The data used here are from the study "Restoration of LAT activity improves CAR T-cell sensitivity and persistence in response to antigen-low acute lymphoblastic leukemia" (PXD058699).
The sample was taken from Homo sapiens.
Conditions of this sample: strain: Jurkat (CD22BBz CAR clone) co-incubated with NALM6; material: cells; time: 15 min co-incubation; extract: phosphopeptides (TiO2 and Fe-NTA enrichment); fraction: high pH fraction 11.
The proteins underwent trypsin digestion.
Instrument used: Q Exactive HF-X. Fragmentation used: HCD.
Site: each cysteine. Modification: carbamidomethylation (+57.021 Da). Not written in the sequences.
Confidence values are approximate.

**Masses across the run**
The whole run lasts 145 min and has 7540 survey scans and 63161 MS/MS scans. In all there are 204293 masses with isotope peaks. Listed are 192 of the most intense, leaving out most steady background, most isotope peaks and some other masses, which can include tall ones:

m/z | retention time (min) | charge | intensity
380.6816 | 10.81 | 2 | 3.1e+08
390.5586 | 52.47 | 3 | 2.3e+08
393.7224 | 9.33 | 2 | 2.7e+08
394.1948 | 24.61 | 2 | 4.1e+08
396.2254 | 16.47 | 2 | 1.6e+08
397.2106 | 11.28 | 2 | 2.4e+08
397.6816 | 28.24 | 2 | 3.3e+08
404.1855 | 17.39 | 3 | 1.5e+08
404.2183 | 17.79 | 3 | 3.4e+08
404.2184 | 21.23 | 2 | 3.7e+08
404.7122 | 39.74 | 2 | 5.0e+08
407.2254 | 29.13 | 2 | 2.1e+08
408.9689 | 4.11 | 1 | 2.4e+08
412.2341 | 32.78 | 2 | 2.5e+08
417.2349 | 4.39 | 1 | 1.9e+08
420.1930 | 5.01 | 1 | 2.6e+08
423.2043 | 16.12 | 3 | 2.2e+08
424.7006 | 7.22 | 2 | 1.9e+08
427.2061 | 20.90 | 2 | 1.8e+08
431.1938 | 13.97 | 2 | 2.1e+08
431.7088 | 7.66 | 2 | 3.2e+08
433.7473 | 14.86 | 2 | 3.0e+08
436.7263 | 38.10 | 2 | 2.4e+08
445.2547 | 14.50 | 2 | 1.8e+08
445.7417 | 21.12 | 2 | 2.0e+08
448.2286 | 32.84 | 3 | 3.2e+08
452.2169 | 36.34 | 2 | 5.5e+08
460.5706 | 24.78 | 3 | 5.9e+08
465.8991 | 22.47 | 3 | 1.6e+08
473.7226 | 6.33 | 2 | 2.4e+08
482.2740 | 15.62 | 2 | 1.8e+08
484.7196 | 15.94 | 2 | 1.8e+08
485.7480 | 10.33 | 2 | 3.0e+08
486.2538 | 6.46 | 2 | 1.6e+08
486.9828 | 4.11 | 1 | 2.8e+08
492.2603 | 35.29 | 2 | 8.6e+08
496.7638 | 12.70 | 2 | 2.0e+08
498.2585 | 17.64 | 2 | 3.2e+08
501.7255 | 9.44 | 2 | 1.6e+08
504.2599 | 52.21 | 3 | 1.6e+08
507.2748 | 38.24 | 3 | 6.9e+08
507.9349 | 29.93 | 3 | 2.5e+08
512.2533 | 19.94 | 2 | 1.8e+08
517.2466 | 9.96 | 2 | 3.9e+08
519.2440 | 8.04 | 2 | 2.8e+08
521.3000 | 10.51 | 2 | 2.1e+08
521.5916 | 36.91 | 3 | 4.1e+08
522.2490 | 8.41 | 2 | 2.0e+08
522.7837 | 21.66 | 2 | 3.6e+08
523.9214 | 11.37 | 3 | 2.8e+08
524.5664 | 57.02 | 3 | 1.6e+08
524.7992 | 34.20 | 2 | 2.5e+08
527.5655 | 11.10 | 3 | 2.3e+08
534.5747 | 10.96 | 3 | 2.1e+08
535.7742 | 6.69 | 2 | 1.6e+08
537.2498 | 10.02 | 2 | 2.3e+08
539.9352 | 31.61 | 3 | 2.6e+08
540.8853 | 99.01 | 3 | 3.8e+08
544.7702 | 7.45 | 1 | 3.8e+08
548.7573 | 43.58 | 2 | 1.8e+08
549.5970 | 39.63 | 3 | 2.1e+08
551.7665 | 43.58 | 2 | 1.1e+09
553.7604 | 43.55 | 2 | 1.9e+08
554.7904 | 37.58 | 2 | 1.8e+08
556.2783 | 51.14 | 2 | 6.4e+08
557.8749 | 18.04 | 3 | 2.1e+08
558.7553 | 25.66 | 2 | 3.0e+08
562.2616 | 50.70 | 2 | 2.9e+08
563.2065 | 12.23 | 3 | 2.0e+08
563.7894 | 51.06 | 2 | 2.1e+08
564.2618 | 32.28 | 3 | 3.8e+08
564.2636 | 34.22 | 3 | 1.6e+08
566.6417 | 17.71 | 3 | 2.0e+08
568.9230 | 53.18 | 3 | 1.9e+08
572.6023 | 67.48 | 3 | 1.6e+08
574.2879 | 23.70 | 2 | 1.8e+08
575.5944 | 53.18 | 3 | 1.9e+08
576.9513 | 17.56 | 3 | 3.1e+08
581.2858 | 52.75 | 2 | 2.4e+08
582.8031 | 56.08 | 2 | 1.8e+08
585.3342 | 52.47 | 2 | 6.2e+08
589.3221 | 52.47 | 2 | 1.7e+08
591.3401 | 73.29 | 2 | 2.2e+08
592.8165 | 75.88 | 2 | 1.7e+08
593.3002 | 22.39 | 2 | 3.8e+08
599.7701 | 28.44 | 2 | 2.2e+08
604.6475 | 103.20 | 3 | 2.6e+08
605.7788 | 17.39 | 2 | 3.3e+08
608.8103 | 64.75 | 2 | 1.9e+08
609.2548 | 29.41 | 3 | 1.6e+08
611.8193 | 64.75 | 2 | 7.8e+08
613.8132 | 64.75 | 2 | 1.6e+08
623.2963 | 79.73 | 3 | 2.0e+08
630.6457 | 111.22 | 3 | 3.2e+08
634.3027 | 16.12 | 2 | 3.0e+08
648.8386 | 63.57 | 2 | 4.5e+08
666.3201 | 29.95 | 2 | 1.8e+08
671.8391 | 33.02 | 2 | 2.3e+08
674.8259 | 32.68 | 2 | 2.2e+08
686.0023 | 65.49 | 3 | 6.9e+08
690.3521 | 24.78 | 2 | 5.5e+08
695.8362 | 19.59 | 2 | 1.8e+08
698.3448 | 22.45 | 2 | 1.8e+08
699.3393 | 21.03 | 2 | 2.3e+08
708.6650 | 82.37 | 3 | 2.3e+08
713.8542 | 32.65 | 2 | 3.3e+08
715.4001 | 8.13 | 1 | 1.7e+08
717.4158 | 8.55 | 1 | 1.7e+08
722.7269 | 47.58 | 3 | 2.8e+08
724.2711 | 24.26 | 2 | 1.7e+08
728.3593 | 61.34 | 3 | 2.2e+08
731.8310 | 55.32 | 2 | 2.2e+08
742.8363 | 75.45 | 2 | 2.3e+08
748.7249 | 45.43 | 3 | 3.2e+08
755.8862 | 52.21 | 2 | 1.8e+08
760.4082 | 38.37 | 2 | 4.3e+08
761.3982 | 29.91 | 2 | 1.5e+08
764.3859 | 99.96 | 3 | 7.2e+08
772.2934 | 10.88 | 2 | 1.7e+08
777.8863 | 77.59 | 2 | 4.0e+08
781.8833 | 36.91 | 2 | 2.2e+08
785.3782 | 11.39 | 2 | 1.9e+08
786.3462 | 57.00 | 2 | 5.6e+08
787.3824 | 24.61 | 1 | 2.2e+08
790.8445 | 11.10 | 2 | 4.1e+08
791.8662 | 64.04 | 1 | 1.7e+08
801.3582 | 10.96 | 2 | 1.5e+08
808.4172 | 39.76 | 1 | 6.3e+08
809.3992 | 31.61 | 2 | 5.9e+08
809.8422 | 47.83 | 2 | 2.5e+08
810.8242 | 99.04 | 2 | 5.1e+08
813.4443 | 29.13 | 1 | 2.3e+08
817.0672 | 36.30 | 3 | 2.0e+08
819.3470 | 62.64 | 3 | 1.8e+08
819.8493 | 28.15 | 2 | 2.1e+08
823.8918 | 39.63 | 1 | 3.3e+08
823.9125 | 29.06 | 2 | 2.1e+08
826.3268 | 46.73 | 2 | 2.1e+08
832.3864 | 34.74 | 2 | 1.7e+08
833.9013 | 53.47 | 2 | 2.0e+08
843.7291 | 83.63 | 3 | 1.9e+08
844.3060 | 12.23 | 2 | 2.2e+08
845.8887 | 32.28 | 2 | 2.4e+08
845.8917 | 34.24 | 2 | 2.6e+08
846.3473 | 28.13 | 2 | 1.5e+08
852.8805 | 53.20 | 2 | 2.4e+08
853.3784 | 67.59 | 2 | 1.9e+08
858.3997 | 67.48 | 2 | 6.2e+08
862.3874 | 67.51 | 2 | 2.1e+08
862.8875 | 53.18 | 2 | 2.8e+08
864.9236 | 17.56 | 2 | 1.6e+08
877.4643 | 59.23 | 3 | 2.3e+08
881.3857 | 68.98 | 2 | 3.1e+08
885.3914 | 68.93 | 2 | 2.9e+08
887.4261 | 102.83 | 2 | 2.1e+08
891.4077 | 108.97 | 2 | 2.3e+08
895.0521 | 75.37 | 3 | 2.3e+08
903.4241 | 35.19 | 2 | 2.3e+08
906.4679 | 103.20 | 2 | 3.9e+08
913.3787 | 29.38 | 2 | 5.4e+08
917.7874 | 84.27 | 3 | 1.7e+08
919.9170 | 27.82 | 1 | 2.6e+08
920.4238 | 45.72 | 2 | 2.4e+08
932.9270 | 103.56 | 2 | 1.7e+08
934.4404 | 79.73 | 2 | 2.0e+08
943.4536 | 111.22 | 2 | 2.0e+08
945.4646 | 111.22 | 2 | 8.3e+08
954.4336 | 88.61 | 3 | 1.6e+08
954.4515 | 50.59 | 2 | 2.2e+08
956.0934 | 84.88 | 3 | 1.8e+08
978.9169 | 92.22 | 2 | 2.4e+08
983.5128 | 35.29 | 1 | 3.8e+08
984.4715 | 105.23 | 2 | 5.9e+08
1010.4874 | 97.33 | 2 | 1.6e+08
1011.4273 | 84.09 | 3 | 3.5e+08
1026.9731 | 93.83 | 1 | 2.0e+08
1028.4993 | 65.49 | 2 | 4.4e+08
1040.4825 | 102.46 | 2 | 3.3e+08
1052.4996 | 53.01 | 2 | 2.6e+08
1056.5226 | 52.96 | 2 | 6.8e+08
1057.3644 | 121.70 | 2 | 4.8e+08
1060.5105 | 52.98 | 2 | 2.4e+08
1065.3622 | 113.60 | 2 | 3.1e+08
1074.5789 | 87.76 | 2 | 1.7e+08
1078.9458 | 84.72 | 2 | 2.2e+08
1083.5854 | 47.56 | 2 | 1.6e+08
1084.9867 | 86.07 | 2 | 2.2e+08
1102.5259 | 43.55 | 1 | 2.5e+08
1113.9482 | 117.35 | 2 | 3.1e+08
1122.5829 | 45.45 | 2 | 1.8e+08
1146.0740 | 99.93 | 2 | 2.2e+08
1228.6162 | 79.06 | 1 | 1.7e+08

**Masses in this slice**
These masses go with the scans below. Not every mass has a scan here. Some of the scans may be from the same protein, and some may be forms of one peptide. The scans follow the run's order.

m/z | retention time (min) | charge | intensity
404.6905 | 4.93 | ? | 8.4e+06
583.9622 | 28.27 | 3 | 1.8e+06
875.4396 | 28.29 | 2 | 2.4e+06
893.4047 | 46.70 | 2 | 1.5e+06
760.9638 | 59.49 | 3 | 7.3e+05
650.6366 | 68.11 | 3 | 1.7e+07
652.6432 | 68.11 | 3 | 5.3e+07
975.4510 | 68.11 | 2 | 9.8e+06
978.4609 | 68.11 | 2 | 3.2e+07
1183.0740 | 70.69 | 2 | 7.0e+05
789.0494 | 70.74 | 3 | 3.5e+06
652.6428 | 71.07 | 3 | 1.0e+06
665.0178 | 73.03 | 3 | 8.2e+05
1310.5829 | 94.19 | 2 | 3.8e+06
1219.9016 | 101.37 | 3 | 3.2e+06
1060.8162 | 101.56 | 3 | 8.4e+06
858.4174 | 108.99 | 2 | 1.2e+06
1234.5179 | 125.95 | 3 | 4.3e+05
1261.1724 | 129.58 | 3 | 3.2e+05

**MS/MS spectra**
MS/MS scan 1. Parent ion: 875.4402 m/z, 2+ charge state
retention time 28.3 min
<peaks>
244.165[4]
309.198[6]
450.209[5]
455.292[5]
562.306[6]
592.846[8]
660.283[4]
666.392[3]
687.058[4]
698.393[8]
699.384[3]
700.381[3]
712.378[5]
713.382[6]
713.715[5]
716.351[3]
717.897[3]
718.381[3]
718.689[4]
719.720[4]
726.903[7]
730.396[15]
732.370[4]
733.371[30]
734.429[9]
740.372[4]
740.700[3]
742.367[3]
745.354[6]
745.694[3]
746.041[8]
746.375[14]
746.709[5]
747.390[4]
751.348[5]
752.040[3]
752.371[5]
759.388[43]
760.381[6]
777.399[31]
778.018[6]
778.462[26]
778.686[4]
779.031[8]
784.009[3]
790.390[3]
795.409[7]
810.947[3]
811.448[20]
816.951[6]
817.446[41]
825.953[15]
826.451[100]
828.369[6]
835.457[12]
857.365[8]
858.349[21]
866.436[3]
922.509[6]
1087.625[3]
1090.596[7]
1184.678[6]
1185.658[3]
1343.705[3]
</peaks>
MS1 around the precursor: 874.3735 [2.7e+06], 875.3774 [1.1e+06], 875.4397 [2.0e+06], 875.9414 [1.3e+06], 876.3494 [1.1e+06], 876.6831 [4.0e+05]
Matched peaks: 309.198 y2, 450.209 b7-H2O, 455.292 PPQK(+4.03) internal, 562.306 y5-H3PO4, 592.846 y11-H3PO4 2+, 660.283 y5, 698.393 y14-H3PO4 2+, 726.903 y15-H3PO4 2+, 730.396 y7-H3PO4, 747.390 y14 2+, 790.390 b10, 826.451 prec-H3PO4 2+, 828.369 y7, 866.436 prec-H2O 2+, 922.509 b11, 1087.625 y10-H3PO4, 1090.596 b13, 1184.678 y11-H3PO4, 1343.705 b16-H3PO4
Ranking: {"AGAGPGGPPQK(+4.03)PAPSS(+79.97)QR(+6.02)": "55%", "AGAGPGGPPQK(+4.03)PAPS(+79.97)SQR(+6.02)": "30%"}
Localization is not certain.
Protein: U3 small nucleolar RNA-associated protein 18 homolog (UTP18, Q9Y5J1)

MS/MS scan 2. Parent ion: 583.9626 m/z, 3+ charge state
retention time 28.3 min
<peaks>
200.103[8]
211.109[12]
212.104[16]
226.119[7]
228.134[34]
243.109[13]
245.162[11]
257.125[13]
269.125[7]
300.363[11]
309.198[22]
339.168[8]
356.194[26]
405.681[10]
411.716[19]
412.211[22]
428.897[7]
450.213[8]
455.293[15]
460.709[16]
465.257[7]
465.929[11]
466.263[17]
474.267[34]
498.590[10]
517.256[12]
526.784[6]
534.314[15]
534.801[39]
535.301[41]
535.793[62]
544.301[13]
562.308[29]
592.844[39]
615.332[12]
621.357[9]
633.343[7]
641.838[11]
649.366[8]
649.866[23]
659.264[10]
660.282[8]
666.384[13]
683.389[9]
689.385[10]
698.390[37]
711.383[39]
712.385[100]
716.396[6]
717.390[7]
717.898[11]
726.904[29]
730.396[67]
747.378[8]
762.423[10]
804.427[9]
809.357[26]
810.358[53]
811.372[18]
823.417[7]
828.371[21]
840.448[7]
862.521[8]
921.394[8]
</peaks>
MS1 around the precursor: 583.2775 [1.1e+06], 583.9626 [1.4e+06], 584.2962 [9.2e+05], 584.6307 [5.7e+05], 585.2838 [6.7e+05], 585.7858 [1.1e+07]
Matched peaks: 200.103 b3, 212.104 GPG internal, 226.119 AGP internal, 257.125 b4, 269.125 GPGG internal, 309.198 y2, 405.681 y7-H2O 2+, 450.213 b7-H2O, 455.293 PPQK(+4.03) internal, 465.257 y4-H3PO4, 562.308 y5-H3PO4, 592.844 y11-H3PO4 2+, 621.357 y12-H3PO4 2+, 633.343 y6-H3PO4, 641.838 y11 2+, 649.866 y13-H3PO4 2+, 660.282 y5, 698.390 y14-H3PO4 2+, 726.904 y15-H3PO4 2+, 730.396 y7-H3PO4, 747.378 y14 2+, 762.423 y16-H3PO4 2+, 810.358 y7-H2O, 828.371 y7, 862.521 y8-H3PO4
Ranking: {"AGAGPGGPPQK(+4.03)PAPSS(+79.97)QR(+6.02)": "55%", "AGAGPGGPPQK(+4.03)PAPS(+79.97)SQR(+6.02)": "45%"}
Localization is not certain.
Protein: U3 small nucleolar RNA-associated protein 18 homolog (UTP18, Q9Y5J1)

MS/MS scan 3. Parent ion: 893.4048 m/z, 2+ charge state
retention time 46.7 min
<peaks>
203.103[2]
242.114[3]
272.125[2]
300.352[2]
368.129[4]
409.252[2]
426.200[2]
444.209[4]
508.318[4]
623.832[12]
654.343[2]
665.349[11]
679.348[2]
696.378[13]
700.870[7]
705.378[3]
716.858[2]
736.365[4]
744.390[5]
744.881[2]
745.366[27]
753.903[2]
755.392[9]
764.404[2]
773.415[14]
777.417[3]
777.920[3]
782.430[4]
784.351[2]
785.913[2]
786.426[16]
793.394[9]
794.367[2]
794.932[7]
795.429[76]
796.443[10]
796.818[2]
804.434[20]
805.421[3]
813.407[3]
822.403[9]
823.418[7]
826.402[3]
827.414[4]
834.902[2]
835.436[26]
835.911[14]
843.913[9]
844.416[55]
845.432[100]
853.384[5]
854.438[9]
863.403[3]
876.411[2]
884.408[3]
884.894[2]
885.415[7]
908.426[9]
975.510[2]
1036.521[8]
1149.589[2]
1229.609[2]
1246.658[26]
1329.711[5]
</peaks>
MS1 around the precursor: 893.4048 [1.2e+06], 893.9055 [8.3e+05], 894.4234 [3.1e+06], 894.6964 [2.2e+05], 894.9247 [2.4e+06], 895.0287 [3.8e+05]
Matched peaks: 409.252 y3, 508.318 y4, 705.378 y13-H3PO4 2+, 716.858 y12-H2O 2+, 745.366 y13-H2O 2+, 753.903 y14-H3PO4 2+, 784.351 b7, 794.367 y14-NH3 2+, 844.416 prec-H3PO4 2+, 884.408 prec-H2O 2+, 884.894 prec-NH3 2+, 975.510 y9-H3PO4
Ranking: {"T(+79.97)PGSR(+6.02)QAS(+79.97)PTEVVER(+6.02)": "50%", "TPGS(+79.97)R(+6.02)QAS(+79.97)PTEVVER(+6.02)": "20%", "T(+79.97)PGSR(+6.02)QASPT(+79.97)EVVER(+6.02)": "10%"}
Localization is not certain.
Protein: Pumilio homolog 2 (PUM2, Q8TB72), if the peptide is right

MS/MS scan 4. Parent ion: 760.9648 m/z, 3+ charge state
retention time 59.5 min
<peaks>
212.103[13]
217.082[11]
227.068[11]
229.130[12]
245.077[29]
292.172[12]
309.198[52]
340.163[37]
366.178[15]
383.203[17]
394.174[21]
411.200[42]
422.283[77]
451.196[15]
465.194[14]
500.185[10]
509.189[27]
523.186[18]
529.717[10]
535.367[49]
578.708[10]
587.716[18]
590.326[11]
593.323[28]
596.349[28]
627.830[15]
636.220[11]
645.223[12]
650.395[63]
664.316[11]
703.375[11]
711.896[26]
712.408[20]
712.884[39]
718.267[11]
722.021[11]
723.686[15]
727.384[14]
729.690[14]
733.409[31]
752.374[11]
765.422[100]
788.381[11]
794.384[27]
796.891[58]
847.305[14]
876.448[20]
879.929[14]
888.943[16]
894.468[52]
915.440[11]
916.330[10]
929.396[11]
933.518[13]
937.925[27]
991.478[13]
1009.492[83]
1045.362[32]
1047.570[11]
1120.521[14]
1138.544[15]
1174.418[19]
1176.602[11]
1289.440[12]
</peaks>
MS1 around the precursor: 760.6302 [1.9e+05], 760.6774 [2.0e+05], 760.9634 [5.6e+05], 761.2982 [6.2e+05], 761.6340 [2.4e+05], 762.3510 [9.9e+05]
Matched peaks: 217.082 DE-CO internal, 227.068 DE-H2O internal, 245.077 DE internal, 292.172 y2-NH3, 309.198 y2, 422.283 y3, 523.186 b9-H3PO4 2+, 535.367 y4, 587.716 b10-H3PO4 2+, 645.223 b11-H3PO4 2+, 650.395 y5, 718.267 b6, 765.422 y6, 847.305 b7, 876.448 y7-H2O, 894.468 y7, 916.330 b8-H3PO4, 991.478 y8-H2O, 1009.492 y8, 1045.362 b9-H3PO4, 1120.521 y9-H2O, 1138.544 y9, 1174.418 b10-H3PO4, 1289.440 b11-H3PO4
Ranking: {"K(+4.03)TSS(+79.97)DDES(+79.97)EEDEDDLLQR(+6.02)": "40%", "K(+4.03)TS(+79.97)SDDES(+79.97)EEDEDDLLQR(+6.02)": "35%", "K(+4.03)T(+79.97)SSDDES(+79.97)EEDEDDLLQR(+6.02)": "20%"}
Localization is not certain.
Protein: U3 small nucleolar RNA-associated protein 18 homolog (UTP18, Q9Y5J1)

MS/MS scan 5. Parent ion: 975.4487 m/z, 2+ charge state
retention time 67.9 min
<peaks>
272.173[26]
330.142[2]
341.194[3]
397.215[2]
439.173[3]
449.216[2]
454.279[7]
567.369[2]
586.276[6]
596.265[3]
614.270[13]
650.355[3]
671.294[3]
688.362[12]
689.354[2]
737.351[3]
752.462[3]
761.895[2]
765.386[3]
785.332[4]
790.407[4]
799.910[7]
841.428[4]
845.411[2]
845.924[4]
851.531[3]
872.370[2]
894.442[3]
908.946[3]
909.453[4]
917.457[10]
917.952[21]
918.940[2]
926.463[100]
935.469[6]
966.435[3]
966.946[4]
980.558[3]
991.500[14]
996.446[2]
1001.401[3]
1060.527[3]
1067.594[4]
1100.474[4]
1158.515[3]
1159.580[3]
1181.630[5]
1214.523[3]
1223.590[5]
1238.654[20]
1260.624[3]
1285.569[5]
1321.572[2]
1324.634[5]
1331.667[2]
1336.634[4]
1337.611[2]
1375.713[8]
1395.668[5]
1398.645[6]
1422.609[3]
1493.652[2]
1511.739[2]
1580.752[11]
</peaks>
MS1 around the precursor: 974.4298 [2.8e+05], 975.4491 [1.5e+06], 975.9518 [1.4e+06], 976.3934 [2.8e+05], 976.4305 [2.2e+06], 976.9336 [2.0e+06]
Matched peaks: 272.173 y2, 330.142 b4, 341.194 y3-H3PO4, 439.173 y3, 454.279 y4-H3PO4, 567.369 y5-H3PO4, 586.276 a6, 596.265 b6-H2O, 614.270 b6, 671.294 b7, 688.362 y13-H3PO4 2+, 737.351 y13 2+, 761.895 y14-H3PO4 2+, 785.332 b8, 790.407 y15-H3PO4 2+, 872.370 b9, 926.463 prec-H3PO4 2+, 966.435 prec-H2O 2+, 966.946 prec-NH3 2+, 980.558 y9-H3PO4, 1001.401 b10, 1060.527 y9-H2O, 1067.594 y10-H3PO4, 1100.474 b11, 1181.630 y11-H3PO4, 1214.523 b12, 1238.654 y12-H3PO4, 1285.569 b13, 1336.634 y12, 1375.713 y13-H3PO4, 1398.645 b14, 1511.739 b15, 1580.752 b16-H3PO4
Ranking: {"SGQGFHGNSEVNAILS(+79.97)PR": "99%"}
Protein: Pumilio homolog 2 (PUM2, Q8TB72)

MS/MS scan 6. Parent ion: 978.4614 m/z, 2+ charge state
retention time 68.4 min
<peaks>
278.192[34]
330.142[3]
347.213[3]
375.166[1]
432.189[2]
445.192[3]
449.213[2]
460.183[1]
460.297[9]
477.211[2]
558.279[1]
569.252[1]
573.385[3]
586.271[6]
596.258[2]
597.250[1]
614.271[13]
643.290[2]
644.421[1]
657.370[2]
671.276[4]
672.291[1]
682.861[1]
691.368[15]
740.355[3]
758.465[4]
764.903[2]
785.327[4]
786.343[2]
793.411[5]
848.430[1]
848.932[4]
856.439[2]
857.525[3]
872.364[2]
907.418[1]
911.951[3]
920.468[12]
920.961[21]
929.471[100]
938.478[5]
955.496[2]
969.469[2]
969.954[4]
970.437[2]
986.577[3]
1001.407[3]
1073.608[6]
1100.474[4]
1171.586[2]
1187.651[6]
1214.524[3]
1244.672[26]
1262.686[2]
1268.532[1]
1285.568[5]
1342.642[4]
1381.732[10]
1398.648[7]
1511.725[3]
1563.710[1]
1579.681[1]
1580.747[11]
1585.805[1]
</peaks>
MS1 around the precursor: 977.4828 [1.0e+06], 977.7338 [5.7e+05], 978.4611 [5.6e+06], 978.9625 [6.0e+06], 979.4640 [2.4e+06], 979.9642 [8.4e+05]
Against scan 5, this peptide measures about 6.03 Da heavier. Recurring here: scan 5's b8, b9, b10, b11, b12, b13, b14 and b15. Moved by the same mass, divided by the ion's charge: that scan's y2 to 278.192, y3 to 445.192, y12 to 1342.642, y13 2+ to 740.355.
Matched peaks: 278.192 y2, 330.142 b4, 347.213 y3-H3PO4, 445.192 y3, 449.213 a5, 460.183 b5-NH3, 460.297 y4-H3PO4, 477.211 b5, 558.279 y4, 573.385 y5-H3PO4, 586.271 a6, 596.258 b6-H2O, 597.250 b6-NH3, 614.271 b6, 643.290 b13 2+, 644.421 y6-H3PO4, 691.368 y13-H3PO4 2+, 740.355 y13 2+, 758.465 y7-H3PO4, 764.903 y14-H3PO4 2+, 785.327 b8, 793.411 y15-H3PO4 2+, 856.439 y7, 857.525 y8-H3PO4, 872.364 b9, 929.471 prec-H3PO4 2+, 938.478 y8-NH3, 955.496 y8, 969.469 prec-H2O 2+, 969.954 prec-NH3 2+, 986.577 y9-H3PO4, 1001.407 b10, 1073.608 y10-H3PO4, 1100.474 b11, 1171.586 y10, 1187.651 y11-H3PO4, 1214.524 b12, 1244.672 y12-H3PO4, 1268.532 b13-NH3, 1285.568 b13, 1342.642 y12, 1381.732 y13-H3PO4, 1398.648 b14, 1511.725 b15, 1580.747 b16-H3PO4, 1585.805 y15-H3PO4
Ranking: {"SGQGFHGNSEVNAILS(+79.97)PR(+6.02)": "99%"}
Protein: Pumilio homolog 2 (PUM2, Q8TB72)

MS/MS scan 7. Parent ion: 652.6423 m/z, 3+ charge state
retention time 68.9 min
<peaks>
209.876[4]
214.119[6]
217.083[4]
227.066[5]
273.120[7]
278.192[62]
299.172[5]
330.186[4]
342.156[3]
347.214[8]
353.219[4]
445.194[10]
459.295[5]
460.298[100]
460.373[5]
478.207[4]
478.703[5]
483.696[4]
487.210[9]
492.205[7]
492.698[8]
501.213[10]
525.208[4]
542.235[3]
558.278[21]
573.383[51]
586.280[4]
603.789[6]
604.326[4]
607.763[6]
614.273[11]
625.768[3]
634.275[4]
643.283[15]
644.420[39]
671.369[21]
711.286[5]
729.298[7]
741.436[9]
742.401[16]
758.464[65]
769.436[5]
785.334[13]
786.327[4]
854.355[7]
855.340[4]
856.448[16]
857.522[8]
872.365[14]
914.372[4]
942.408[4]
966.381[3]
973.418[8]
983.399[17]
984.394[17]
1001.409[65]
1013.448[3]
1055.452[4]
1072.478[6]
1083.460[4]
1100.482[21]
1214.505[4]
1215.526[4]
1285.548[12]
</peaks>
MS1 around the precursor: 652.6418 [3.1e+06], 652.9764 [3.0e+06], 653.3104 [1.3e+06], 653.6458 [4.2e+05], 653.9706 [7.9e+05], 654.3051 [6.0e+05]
Same neutral mass as scan 6, at another charge and at about the same time. Recurring here: that scan's b11, b12, b13, b13 2+, y2, y3, y4 and y7.
Matched peaks: 214.119 VN internal, 217.083 SE internal, 273.120 b3, 278.192 y2, 299.172 NAI internal, 342.156 GFH internal, 347.214 y3-H3PO4, 445.194 y3, 460.298 y4-H3PO4, 492.205 b10-H2O 2+, 492.698 b10-NH3 2+, 501.213 b10 2+, 542.235 b11-NH3 2+, 558.278 y4, 573.383 y5-H3PO4, 586.280 a6, 607.763 b12 2+, 614.273 b6, 634.275 b13-H2O 2+, 643.283 b13 2+, 644.420 y6-H3PO4, 671.369 y5, 742.401 y6, 758.464 y7-H3PO4, 785.334 b8, 854.355 b9-H2O, 855.340 b9-NH3, 856.448 y7, 857.522 y8-H3PO4, 872.365 b9, 973.418 a10, 983.399 b10-H2O, 984.394 b10-NH3, 1001.409 b10, 1072.478 a11, 1083.460 b11-NH3, 1100.482 b11, 1214.505 b12, 1285.548 b13
Ranking: {"SGQGFHGNSEVNAILS(+79.97)PR(+6.02)": "99%"}
Protein: Pumilio homolog 2 (PUM2, Q8TB72)

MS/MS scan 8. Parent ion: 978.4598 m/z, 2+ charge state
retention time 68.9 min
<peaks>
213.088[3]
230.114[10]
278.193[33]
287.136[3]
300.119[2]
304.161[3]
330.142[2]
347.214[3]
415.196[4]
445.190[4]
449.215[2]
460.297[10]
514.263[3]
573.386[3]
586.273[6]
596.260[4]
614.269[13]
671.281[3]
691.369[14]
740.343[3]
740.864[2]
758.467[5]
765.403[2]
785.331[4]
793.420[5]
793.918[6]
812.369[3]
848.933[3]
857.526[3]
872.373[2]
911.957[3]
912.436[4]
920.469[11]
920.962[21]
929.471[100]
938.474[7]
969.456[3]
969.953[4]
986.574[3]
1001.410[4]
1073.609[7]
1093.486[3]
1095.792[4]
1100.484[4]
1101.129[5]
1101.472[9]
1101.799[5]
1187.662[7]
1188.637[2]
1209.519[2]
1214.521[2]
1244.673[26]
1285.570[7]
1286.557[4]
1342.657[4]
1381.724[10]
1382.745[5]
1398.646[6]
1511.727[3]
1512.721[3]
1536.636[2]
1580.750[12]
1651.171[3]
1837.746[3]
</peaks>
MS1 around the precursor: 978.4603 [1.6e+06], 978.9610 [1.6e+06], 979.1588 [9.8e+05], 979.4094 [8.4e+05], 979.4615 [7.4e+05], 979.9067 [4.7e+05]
The same neutral mass as scan 7, at another charge and at about the same time. The peaks in common include that scan's b8, b9, b10, b11, b12, b13, y2 and y3.
Matched peaks: 278.193 y2, 330.142 b4, 347.214 y3-H3PO4, 445.190 y3, 460.297 y4-H3PO4, 573.386 y5-H3PO4, 586.273 a6, 596.260 b6-H2O, 614.269 b6, 671.281 b7, 691.369 y13-H3PO4 2+, 758.467 y7-H3PO4, 785.331 b8, 793.420 y15-H3PO4 2+, 793.918 y15-H3PO4 2+ 13C, 857.526 y8-H3PO4, 872.373 b9, 929.471 prec-H3PO4 2+, 938.474 y8-NH3, 969.456 prec-H2O 2+, 969.953 prec-NH3 2+, 986.574 y9-H3PO4, 1001.410 b10, 1073.609 y10-H3PO4, 1100.484 b11, 1187.662 y11-H3PO4, 1214.521 b12, 1244.673 y12-H3PO4, 1285.570 b13, 1342.657 y12, 1381.724 y13-H3PO4, 1398.646 b14, 1511.727 b15, 1512.721 b15 13C, 1580.750 b16-H3PO4
Ranking: {"SGQGFHGNSEVNAILS(+79.97)PR(+6.02)": "99%"}
Protein: Pumilio homolog 2 (PUM2, Q8TB72)

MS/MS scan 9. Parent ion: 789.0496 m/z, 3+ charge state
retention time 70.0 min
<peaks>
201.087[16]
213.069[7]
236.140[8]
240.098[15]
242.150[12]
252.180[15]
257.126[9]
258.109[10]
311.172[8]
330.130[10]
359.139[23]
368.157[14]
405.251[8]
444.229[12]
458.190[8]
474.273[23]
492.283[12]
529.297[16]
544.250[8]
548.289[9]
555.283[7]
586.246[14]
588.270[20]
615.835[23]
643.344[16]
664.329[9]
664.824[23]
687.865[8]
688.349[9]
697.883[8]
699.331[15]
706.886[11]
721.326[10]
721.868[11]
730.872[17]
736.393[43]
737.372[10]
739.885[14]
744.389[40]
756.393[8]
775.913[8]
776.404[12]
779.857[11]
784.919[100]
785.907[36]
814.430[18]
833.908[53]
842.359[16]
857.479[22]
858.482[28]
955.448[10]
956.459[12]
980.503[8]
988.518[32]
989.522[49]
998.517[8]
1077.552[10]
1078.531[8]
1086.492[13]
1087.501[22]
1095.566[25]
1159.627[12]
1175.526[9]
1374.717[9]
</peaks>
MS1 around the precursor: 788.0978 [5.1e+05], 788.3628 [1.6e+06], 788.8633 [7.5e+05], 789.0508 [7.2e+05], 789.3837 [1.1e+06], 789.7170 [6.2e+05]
Matched peaks: 201.087 b2, 330.130 b3, 405.251 LPPP internal, 458.190 b4, 529.297 y4, 548.289 y10 2+, 586.246 b5, 687.865 y13-H3PO4 2+, 699.331 b6, 736.393 y14-H3PO4 2+, 756.393 prec-H3PO4 3+, 784.919 y15-H3PO4 2+, 814.430 y7, 833.908 y15 2+, 980.503 y9-H2O, 998.517 y9, 1077.552 y10-H2O, 1078.531 y10-NH3, 1095.566 y10, 1374.717 y13-H3PO4
Ranking: {"AEEQQLPPPLS(+79.97)PPSPSTPNHR(+6.02)": "90%", "AEEQQLPPPLSPPS(+79.97)PSTPNHR(+6.02)": "5%"}
Localization is not certain.
Protein: Myosin phosphatase Rho-interacting protein (MPRIP, Q6WCQ1)

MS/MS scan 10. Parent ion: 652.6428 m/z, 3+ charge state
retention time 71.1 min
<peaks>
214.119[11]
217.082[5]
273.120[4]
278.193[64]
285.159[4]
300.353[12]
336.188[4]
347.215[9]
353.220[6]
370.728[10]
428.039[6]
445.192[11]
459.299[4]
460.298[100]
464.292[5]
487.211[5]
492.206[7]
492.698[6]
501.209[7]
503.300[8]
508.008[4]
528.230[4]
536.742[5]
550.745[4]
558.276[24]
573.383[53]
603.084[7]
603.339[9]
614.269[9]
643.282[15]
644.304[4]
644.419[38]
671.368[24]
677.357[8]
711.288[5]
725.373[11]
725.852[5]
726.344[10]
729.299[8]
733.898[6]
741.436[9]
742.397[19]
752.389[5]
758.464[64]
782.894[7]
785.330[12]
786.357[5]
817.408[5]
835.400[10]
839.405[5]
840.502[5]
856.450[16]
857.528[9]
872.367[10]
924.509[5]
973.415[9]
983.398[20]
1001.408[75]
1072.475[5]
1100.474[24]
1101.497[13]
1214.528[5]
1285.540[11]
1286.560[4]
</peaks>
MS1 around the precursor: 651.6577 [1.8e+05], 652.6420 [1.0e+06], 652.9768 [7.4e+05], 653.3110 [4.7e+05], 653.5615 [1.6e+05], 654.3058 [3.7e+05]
The same precursor as scan 7, but 2 min later. The peaks in common include that scan's b12, b13 2+, y2, y3, y4, y5, y6 and y7.
Matched peaks: 214.119 VN internal, 217.082 SE internal, 273.120 b3, 278.193 y2, 285.159 VNA internal, 336.188 y5 2+, 347.215 y3-H3PO4, 445.192 y3, 460.298 y4-H3PO4, 492.206 b10-H2O 2+, 492.698 b10-NH3 2+, 501.209 b10 2+, 550.745 b11 2+, 558.276 y4, 573.383 y5-H3PO4, 614.269 b6, 643.282 b13 2+, 644.419 y6-H3PO4, 671.368 y5, 725.373 y6-NH3, 742.397 y6, 758.464 y7-H3PO4, 785.330 b8, 839.405 y7-NH3, 856.450 y7, 857.528 y8-H3PO4, 872.367 b9, 973.415 a10, 983.398 b10-H2O, 1001.408 b10, 1100.474 b11, 1214.528 b12
Ranking: {"SGQGFHGNSEVNAILS(+79.97)PR(+6.02)": "99%"}
Protein: Pumilio homolog 2 (PUM2, Q8TB72)

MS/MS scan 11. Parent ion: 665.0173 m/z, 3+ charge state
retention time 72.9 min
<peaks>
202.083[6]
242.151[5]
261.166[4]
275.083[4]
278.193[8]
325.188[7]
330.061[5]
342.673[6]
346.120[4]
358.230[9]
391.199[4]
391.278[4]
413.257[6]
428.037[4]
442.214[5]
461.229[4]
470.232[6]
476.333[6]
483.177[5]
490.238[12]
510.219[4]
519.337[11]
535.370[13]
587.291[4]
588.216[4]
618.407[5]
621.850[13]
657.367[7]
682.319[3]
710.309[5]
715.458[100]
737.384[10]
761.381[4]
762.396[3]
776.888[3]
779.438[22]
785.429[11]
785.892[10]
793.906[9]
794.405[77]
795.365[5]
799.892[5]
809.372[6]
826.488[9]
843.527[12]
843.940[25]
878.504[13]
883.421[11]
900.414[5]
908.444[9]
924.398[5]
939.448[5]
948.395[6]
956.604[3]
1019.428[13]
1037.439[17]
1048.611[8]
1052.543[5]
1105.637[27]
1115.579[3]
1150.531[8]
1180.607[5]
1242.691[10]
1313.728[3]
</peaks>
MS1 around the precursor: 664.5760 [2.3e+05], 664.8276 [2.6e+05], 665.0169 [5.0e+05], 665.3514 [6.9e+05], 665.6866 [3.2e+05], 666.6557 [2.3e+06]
Matched peaks: 242.151 LQ internal, 261.166 y2-NH3, 278.193 y2, 325.188 QPV internal, 342.673 b6-H3PO4 2+, 358.230 y6 2+, 391.199 b7-H3PO4 2+, 391.278 y3, 470.232 b9-H3PO4 2+, 490.238 b4-H3PO4, 510.219 b9-H2O 2+, 519.337 y4, 587.291 b5-H3PO4, 588.216 b4, 618.407 y5, 715.458 y6, 826.488 y7-NH3, 843.527 y7, 948.395 b8-H2O, 956.604 y8, 1019.428 b9-H2O, 1037.439 b9, 1052.543 b10-H3PO4, 1150.531 b10, 1180.607 b11-H3PO4
Ranking: {"ER(+6.02)ES(+79.97)PPPSALQPVQLPR(+6.02)": "99%"}
Protein: Myb-related transcription factor, partner of profilin (MYPOP, Q86VE0)

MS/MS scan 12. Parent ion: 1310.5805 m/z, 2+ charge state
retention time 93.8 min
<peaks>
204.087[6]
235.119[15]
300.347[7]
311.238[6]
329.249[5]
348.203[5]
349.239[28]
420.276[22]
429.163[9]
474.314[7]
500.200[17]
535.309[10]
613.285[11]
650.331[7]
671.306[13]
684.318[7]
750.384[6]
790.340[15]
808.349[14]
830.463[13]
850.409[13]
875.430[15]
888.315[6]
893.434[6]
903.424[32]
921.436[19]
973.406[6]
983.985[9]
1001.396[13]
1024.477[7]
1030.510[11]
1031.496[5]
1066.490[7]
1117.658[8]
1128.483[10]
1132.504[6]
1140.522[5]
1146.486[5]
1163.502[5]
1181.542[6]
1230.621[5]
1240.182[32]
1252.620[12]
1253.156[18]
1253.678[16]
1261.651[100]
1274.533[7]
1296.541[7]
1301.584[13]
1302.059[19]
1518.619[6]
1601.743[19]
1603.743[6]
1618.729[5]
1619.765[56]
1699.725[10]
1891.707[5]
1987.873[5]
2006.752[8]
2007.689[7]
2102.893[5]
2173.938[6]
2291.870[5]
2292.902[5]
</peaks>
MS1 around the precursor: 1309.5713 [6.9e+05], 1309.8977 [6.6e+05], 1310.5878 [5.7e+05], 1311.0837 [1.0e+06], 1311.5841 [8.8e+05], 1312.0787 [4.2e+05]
Matched peaks: 311.238 b3-H2O, 329.249 b3, 671.306 y5, 1274.533 y10, 1301.584 prec-H2O 2+, 1302.059 prec-NH3 2+, 1518.619 y12, 1891.707 y15, 2006.752 y16, 2291.870 y18
Ranking: {"K(+4.03)PVWVDEEDEDEEMVDMMNNR(+6.02)": "70%"}
Protein: U3 small nucleolar RNA-associated protein 18 homolog (UTP18, Q9Y5J1), if the peptide is right

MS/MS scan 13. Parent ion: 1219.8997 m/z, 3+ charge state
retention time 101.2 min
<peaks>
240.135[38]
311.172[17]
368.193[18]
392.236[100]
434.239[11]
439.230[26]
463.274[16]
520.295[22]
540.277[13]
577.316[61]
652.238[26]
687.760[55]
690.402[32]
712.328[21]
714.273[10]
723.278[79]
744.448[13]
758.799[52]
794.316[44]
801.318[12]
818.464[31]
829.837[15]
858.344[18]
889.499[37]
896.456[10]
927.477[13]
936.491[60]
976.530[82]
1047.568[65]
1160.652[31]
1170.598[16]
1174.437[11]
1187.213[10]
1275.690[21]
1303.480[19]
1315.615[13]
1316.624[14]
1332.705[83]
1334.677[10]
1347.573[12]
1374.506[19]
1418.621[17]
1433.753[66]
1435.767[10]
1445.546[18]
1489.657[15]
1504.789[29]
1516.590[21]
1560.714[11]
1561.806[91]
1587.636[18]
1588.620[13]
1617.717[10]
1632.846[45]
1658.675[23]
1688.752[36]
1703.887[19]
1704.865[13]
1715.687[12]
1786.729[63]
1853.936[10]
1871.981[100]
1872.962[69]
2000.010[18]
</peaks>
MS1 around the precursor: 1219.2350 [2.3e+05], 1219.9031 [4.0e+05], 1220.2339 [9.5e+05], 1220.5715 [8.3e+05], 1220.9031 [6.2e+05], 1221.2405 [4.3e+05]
Matched peaks: 240.135 APA internal, 311.172 APAA internal, 368.193 PAAAG internal, 392.236 y3, 434.239 b5-H3PO4, 439.230 PAAAGA internal, 463.274 y4, 520.295 y5, 577.316 y6, 690.402 y7, 801.318 b8, 818.464 y8, 889.499 y9, 927.477 y21-H2O 2+, 936.491 y21 2+, 976.530 y10, 1047.568 y11, 1160.652 y12, 1174.437 b11, 1275.690 y13, 1303.480 b12, 1332.705 y14, 1347.573 b14-H3PO4, 1374.506 b13, 1418.621 b15-H3PO4, 1433.753 y15, 1445.546 b14, 1489.657 b16-H3PO4, 1504.789 y16, 1516.590 b15, 1561.806 y17, 1587.636 b16, 1617.717 b18-H3PO4, 1632.846 y18, 1658.675 b17, 1688.752 b19-H3PO4, 1703.887 y19, 1715.687 b18, 1786.729 b19, 1871.981 y21
Ranking: {"IGPPS(+79.97)PGDDEEEAAAAAGAPAAAGATGDLASAQLGGAPNR(+6.02)": "99%"}
Protein: Transcription factor Sp3 (SP3, Q02447)

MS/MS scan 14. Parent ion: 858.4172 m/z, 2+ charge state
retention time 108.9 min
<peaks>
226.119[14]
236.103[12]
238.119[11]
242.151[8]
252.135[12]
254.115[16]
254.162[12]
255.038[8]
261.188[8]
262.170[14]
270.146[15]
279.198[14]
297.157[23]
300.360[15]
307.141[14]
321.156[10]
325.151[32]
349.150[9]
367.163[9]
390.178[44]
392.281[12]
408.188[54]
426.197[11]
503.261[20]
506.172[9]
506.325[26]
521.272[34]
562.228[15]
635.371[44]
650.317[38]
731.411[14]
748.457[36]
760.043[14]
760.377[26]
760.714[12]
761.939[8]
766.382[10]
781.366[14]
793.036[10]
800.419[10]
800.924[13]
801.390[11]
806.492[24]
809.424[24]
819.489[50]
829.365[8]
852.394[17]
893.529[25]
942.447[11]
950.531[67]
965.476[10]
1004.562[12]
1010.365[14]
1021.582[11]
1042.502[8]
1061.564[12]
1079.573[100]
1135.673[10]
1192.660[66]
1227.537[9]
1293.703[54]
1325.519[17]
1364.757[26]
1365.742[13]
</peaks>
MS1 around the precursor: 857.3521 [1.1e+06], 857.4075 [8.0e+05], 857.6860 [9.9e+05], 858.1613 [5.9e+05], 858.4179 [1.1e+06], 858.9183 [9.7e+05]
Matched peaks: 242.151 LQ internal, 252.135 PAT-H2O internal, 254.115 b3-H3PO4, 255.038 b2, 261.188 y2-H2O, 262.170 y2-NH3, 270.146 PAT internal, 279.198 y2, 325.151 b4-H3PO4, 392.281 y3, 426.197 b5-H3PO4, 506.172 b5-H2O, 506.325 y4, 635.371 y5, 731.411 y13 2+, 748.457 y6, 809.424 prec-H3PO4 2+, 819.489 y7, 950.531 y8, 1061.564 y9-H2O, 1079.573 y9, 1192.660 y10, 1293.703 y11, 1364.757 y12
Ranking: {"SS(+79.97)PATLEMAIENLQK(+4.03)": "85%", "S(+79.97)SPATLEMAIENLQK(+4.03)": "10%"}
Localization is not certain.
Protein: DNA-binding protein RFX2 (RFX2, P48378)

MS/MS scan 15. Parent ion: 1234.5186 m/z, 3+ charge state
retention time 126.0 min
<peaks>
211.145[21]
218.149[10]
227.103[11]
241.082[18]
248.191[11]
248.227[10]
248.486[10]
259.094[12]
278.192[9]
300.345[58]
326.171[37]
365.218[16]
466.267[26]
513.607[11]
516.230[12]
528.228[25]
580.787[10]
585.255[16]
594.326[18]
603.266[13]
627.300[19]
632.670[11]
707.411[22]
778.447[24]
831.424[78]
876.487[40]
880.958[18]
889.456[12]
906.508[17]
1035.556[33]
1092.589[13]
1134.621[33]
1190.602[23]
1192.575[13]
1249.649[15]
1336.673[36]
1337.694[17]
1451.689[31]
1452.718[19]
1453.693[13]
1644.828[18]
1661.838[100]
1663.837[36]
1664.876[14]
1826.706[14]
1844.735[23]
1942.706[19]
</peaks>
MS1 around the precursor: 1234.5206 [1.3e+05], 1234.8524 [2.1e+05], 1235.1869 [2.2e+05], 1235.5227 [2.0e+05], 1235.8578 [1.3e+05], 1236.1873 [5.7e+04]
Matched peaks: 211.145 PL internal, 218.149 y2, 241.082 b2-H2O, 259.094 b2, 326.171 PLD internal, 365.218 y3, 466.267 y4, 516.230 b4, 528.228 PLDSD internal, 585.255 b5-H2O, 594.326 y5, 603.266 b5, 627.300 PLDSDV internal, 707.411 y6, 778.447 y7, 831.424 y15 2+, 880.958 y16 2+, 906.508 y8, 1035.556 y9, 1134.621 y10, 1249.649 y11, 1336.673 y12, 1451.689 y13, 1644.828 y15-NH3, 1661.838 y15, 1942.706 b16-H3PO4
Ranking: {"EEKESPFS(+79.97)S(+79.97)EEEEEDVPLDSDVEQALQTFAK": "50%", "EEKES(+79.97)PFSS(+79.97)EEEEEDVPLDSDVEQALQTFAK": "25%", "EEKES(+79.97)PFS(+79.97)SEEEEEDVPLDSDVEQALQTFAK": "25%"}
Localization is not certain.
Protein: [F-actin]-monooxygenase MICAL1 (MICAL1, Q8TDZ2)

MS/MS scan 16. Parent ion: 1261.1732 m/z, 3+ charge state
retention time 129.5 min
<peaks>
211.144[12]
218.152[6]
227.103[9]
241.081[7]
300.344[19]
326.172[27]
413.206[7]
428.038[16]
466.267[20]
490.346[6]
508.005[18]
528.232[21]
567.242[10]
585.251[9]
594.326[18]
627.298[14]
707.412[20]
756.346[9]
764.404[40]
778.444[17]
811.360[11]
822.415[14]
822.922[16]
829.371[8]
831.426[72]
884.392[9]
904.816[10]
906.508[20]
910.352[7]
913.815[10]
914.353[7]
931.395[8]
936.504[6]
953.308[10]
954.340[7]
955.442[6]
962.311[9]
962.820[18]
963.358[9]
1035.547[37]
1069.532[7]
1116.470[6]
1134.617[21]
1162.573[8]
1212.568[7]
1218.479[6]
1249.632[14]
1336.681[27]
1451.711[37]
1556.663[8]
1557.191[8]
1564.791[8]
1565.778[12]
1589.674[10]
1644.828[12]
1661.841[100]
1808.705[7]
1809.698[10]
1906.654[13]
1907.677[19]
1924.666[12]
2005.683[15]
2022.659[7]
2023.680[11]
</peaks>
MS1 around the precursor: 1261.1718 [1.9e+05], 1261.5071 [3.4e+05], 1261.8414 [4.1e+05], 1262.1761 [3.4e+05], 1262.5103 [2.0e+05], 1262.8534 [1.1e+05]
Matched peaks: 211.144 PL internal, 218.152 y2, 241.081 b2-H2O, 326.172 PLD internal, 413.206 PLDS internal, 466.267 y4, 528.232 PLDSD internal, 585.251 b5-H3PO4, 594.326 y5, 627.298 PLDSDV internal, 707.412 y6, 778.444 y7, 822.415 y15-H2O 2+, 822.922 y15-H2O 2+ 13C, 829.371 b7-H3PO4, 831.426 y15 2+, 906.508 y8, 962.311 b15-H3PO4 2+, 962.820 b15-H3PO4 2+ 13C, 1035.547 y9, 1134.617 y10, 1336.681 y12, 1451.711 y13, 1564.791 y14, 1644.828 y15-NH3, 1661.841 y15, 1809.698 b30-NH3 2+
Ranking: {"EEKES(+79.97)PFS(+79.97)S(+79.97)EEEEEDVPLDSDVEQALQTFAK": "85%"}
Protein: [F-actin]-monooxygenase MICAL1 (MICAL1, Q8TDZ2)

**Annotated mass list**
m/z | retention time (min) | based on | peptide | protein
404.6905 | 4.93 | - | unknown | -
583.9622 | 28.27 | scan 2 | AGAGPGGPPQK(+4.03)PAPSS(+79.97)QR(+6.02) (site uncertain) | UTP18
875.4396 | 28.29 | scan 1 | AGAGPGGPPQK(+4.03)PAPSS(+79.97)QR(+6.02) (site uncertain) | UTP18
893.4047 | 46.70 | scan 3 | T(+79.97)PGSR(+6.02)QAS(+79.97)PTEVVER(+6.02) (uncertain) | PUM2, if the peptide is right
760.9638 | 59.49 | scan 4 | K(+4.03)TSS(+79.97)DDES(+79.97)EEDEDDLLQR(+6.02) (site uncertain) | UTP18
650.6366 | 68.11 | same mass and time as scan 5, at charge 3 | SGQGFHGNSEVNAILS(+79.97)PR | PUM2
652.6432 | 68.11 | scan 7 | SGQGFHGNSEVNAILS(+79.97)PR(+6.02) | PUM2
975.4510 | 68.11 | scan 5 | SGQGFHGNSEVNAILS(+79.97)PR | PUM2
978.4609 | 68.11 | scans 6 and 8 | SGQGFHGNSEVNAILS(+79.97)PR(+6.02) | PUM2
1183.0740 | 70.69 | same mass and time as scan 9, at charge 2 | AEEQQLPPPLS(+79.97)PPSPSTPNHR(+6.02) (site uncertain) | MPRIP
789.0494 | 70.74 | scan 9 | AEEQQLPPPLS(+79.97)PPSPSTPNHR(+6.02) (site uncertain) | MPRIP
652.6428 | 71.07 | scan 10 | SGQGFHGNSEVNAILS(+79.97)PR(+6.02) | PUM2
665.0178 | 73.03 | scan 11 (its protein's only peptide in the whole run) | ER(+6.02)ES(+79.97)PPPSALQPVQLPR(+6.02) | MYPOP (rests on one peptide)
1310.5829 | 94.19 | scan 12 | K(+4.03)PVWVDEEDEDEEMVDMMNNR(+6.02) (uncertain) | UTP18, if the peptide is right
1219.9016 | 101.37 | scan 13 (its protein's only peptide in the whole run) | IGPPS(+79.97)PGDDEEEAAAAAGAPAAAGATGDLASAQLGGAPNR(+6.02) | SP3 (rests on one peptide)
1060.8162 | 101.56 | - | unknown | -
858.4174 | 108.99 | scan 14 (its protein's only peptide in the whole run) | SS(+79.97)PATLEMAIENLQK(+4.03) (site uncertain) | RFX2 (rests on one peptide)
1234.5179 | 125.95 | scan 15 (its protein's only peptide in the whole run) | EEKESPFS(+79.97)S(+79.97)EEEEEDVPLDSDVEQALQTFAK (site uncertain) | MICAL1 (rests on one peptide)
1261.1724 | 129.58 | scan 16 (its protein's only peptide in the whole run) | EEKES(+79.97)PFS(+79.97)S(+79.97)EEEEEDVPLDSDVEQALQTFAK | MICAL1 (rests on one peptide)

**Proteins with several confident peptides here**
- Scans 1, 2 and 4: 2 peptides of U3 small nucleolar RNA-associated protein 18 homolog (UTP18, Q9Y5J1). These scans cover residues 31-48 and 203-220 of its 556 residues. Scan 12 may belong here too.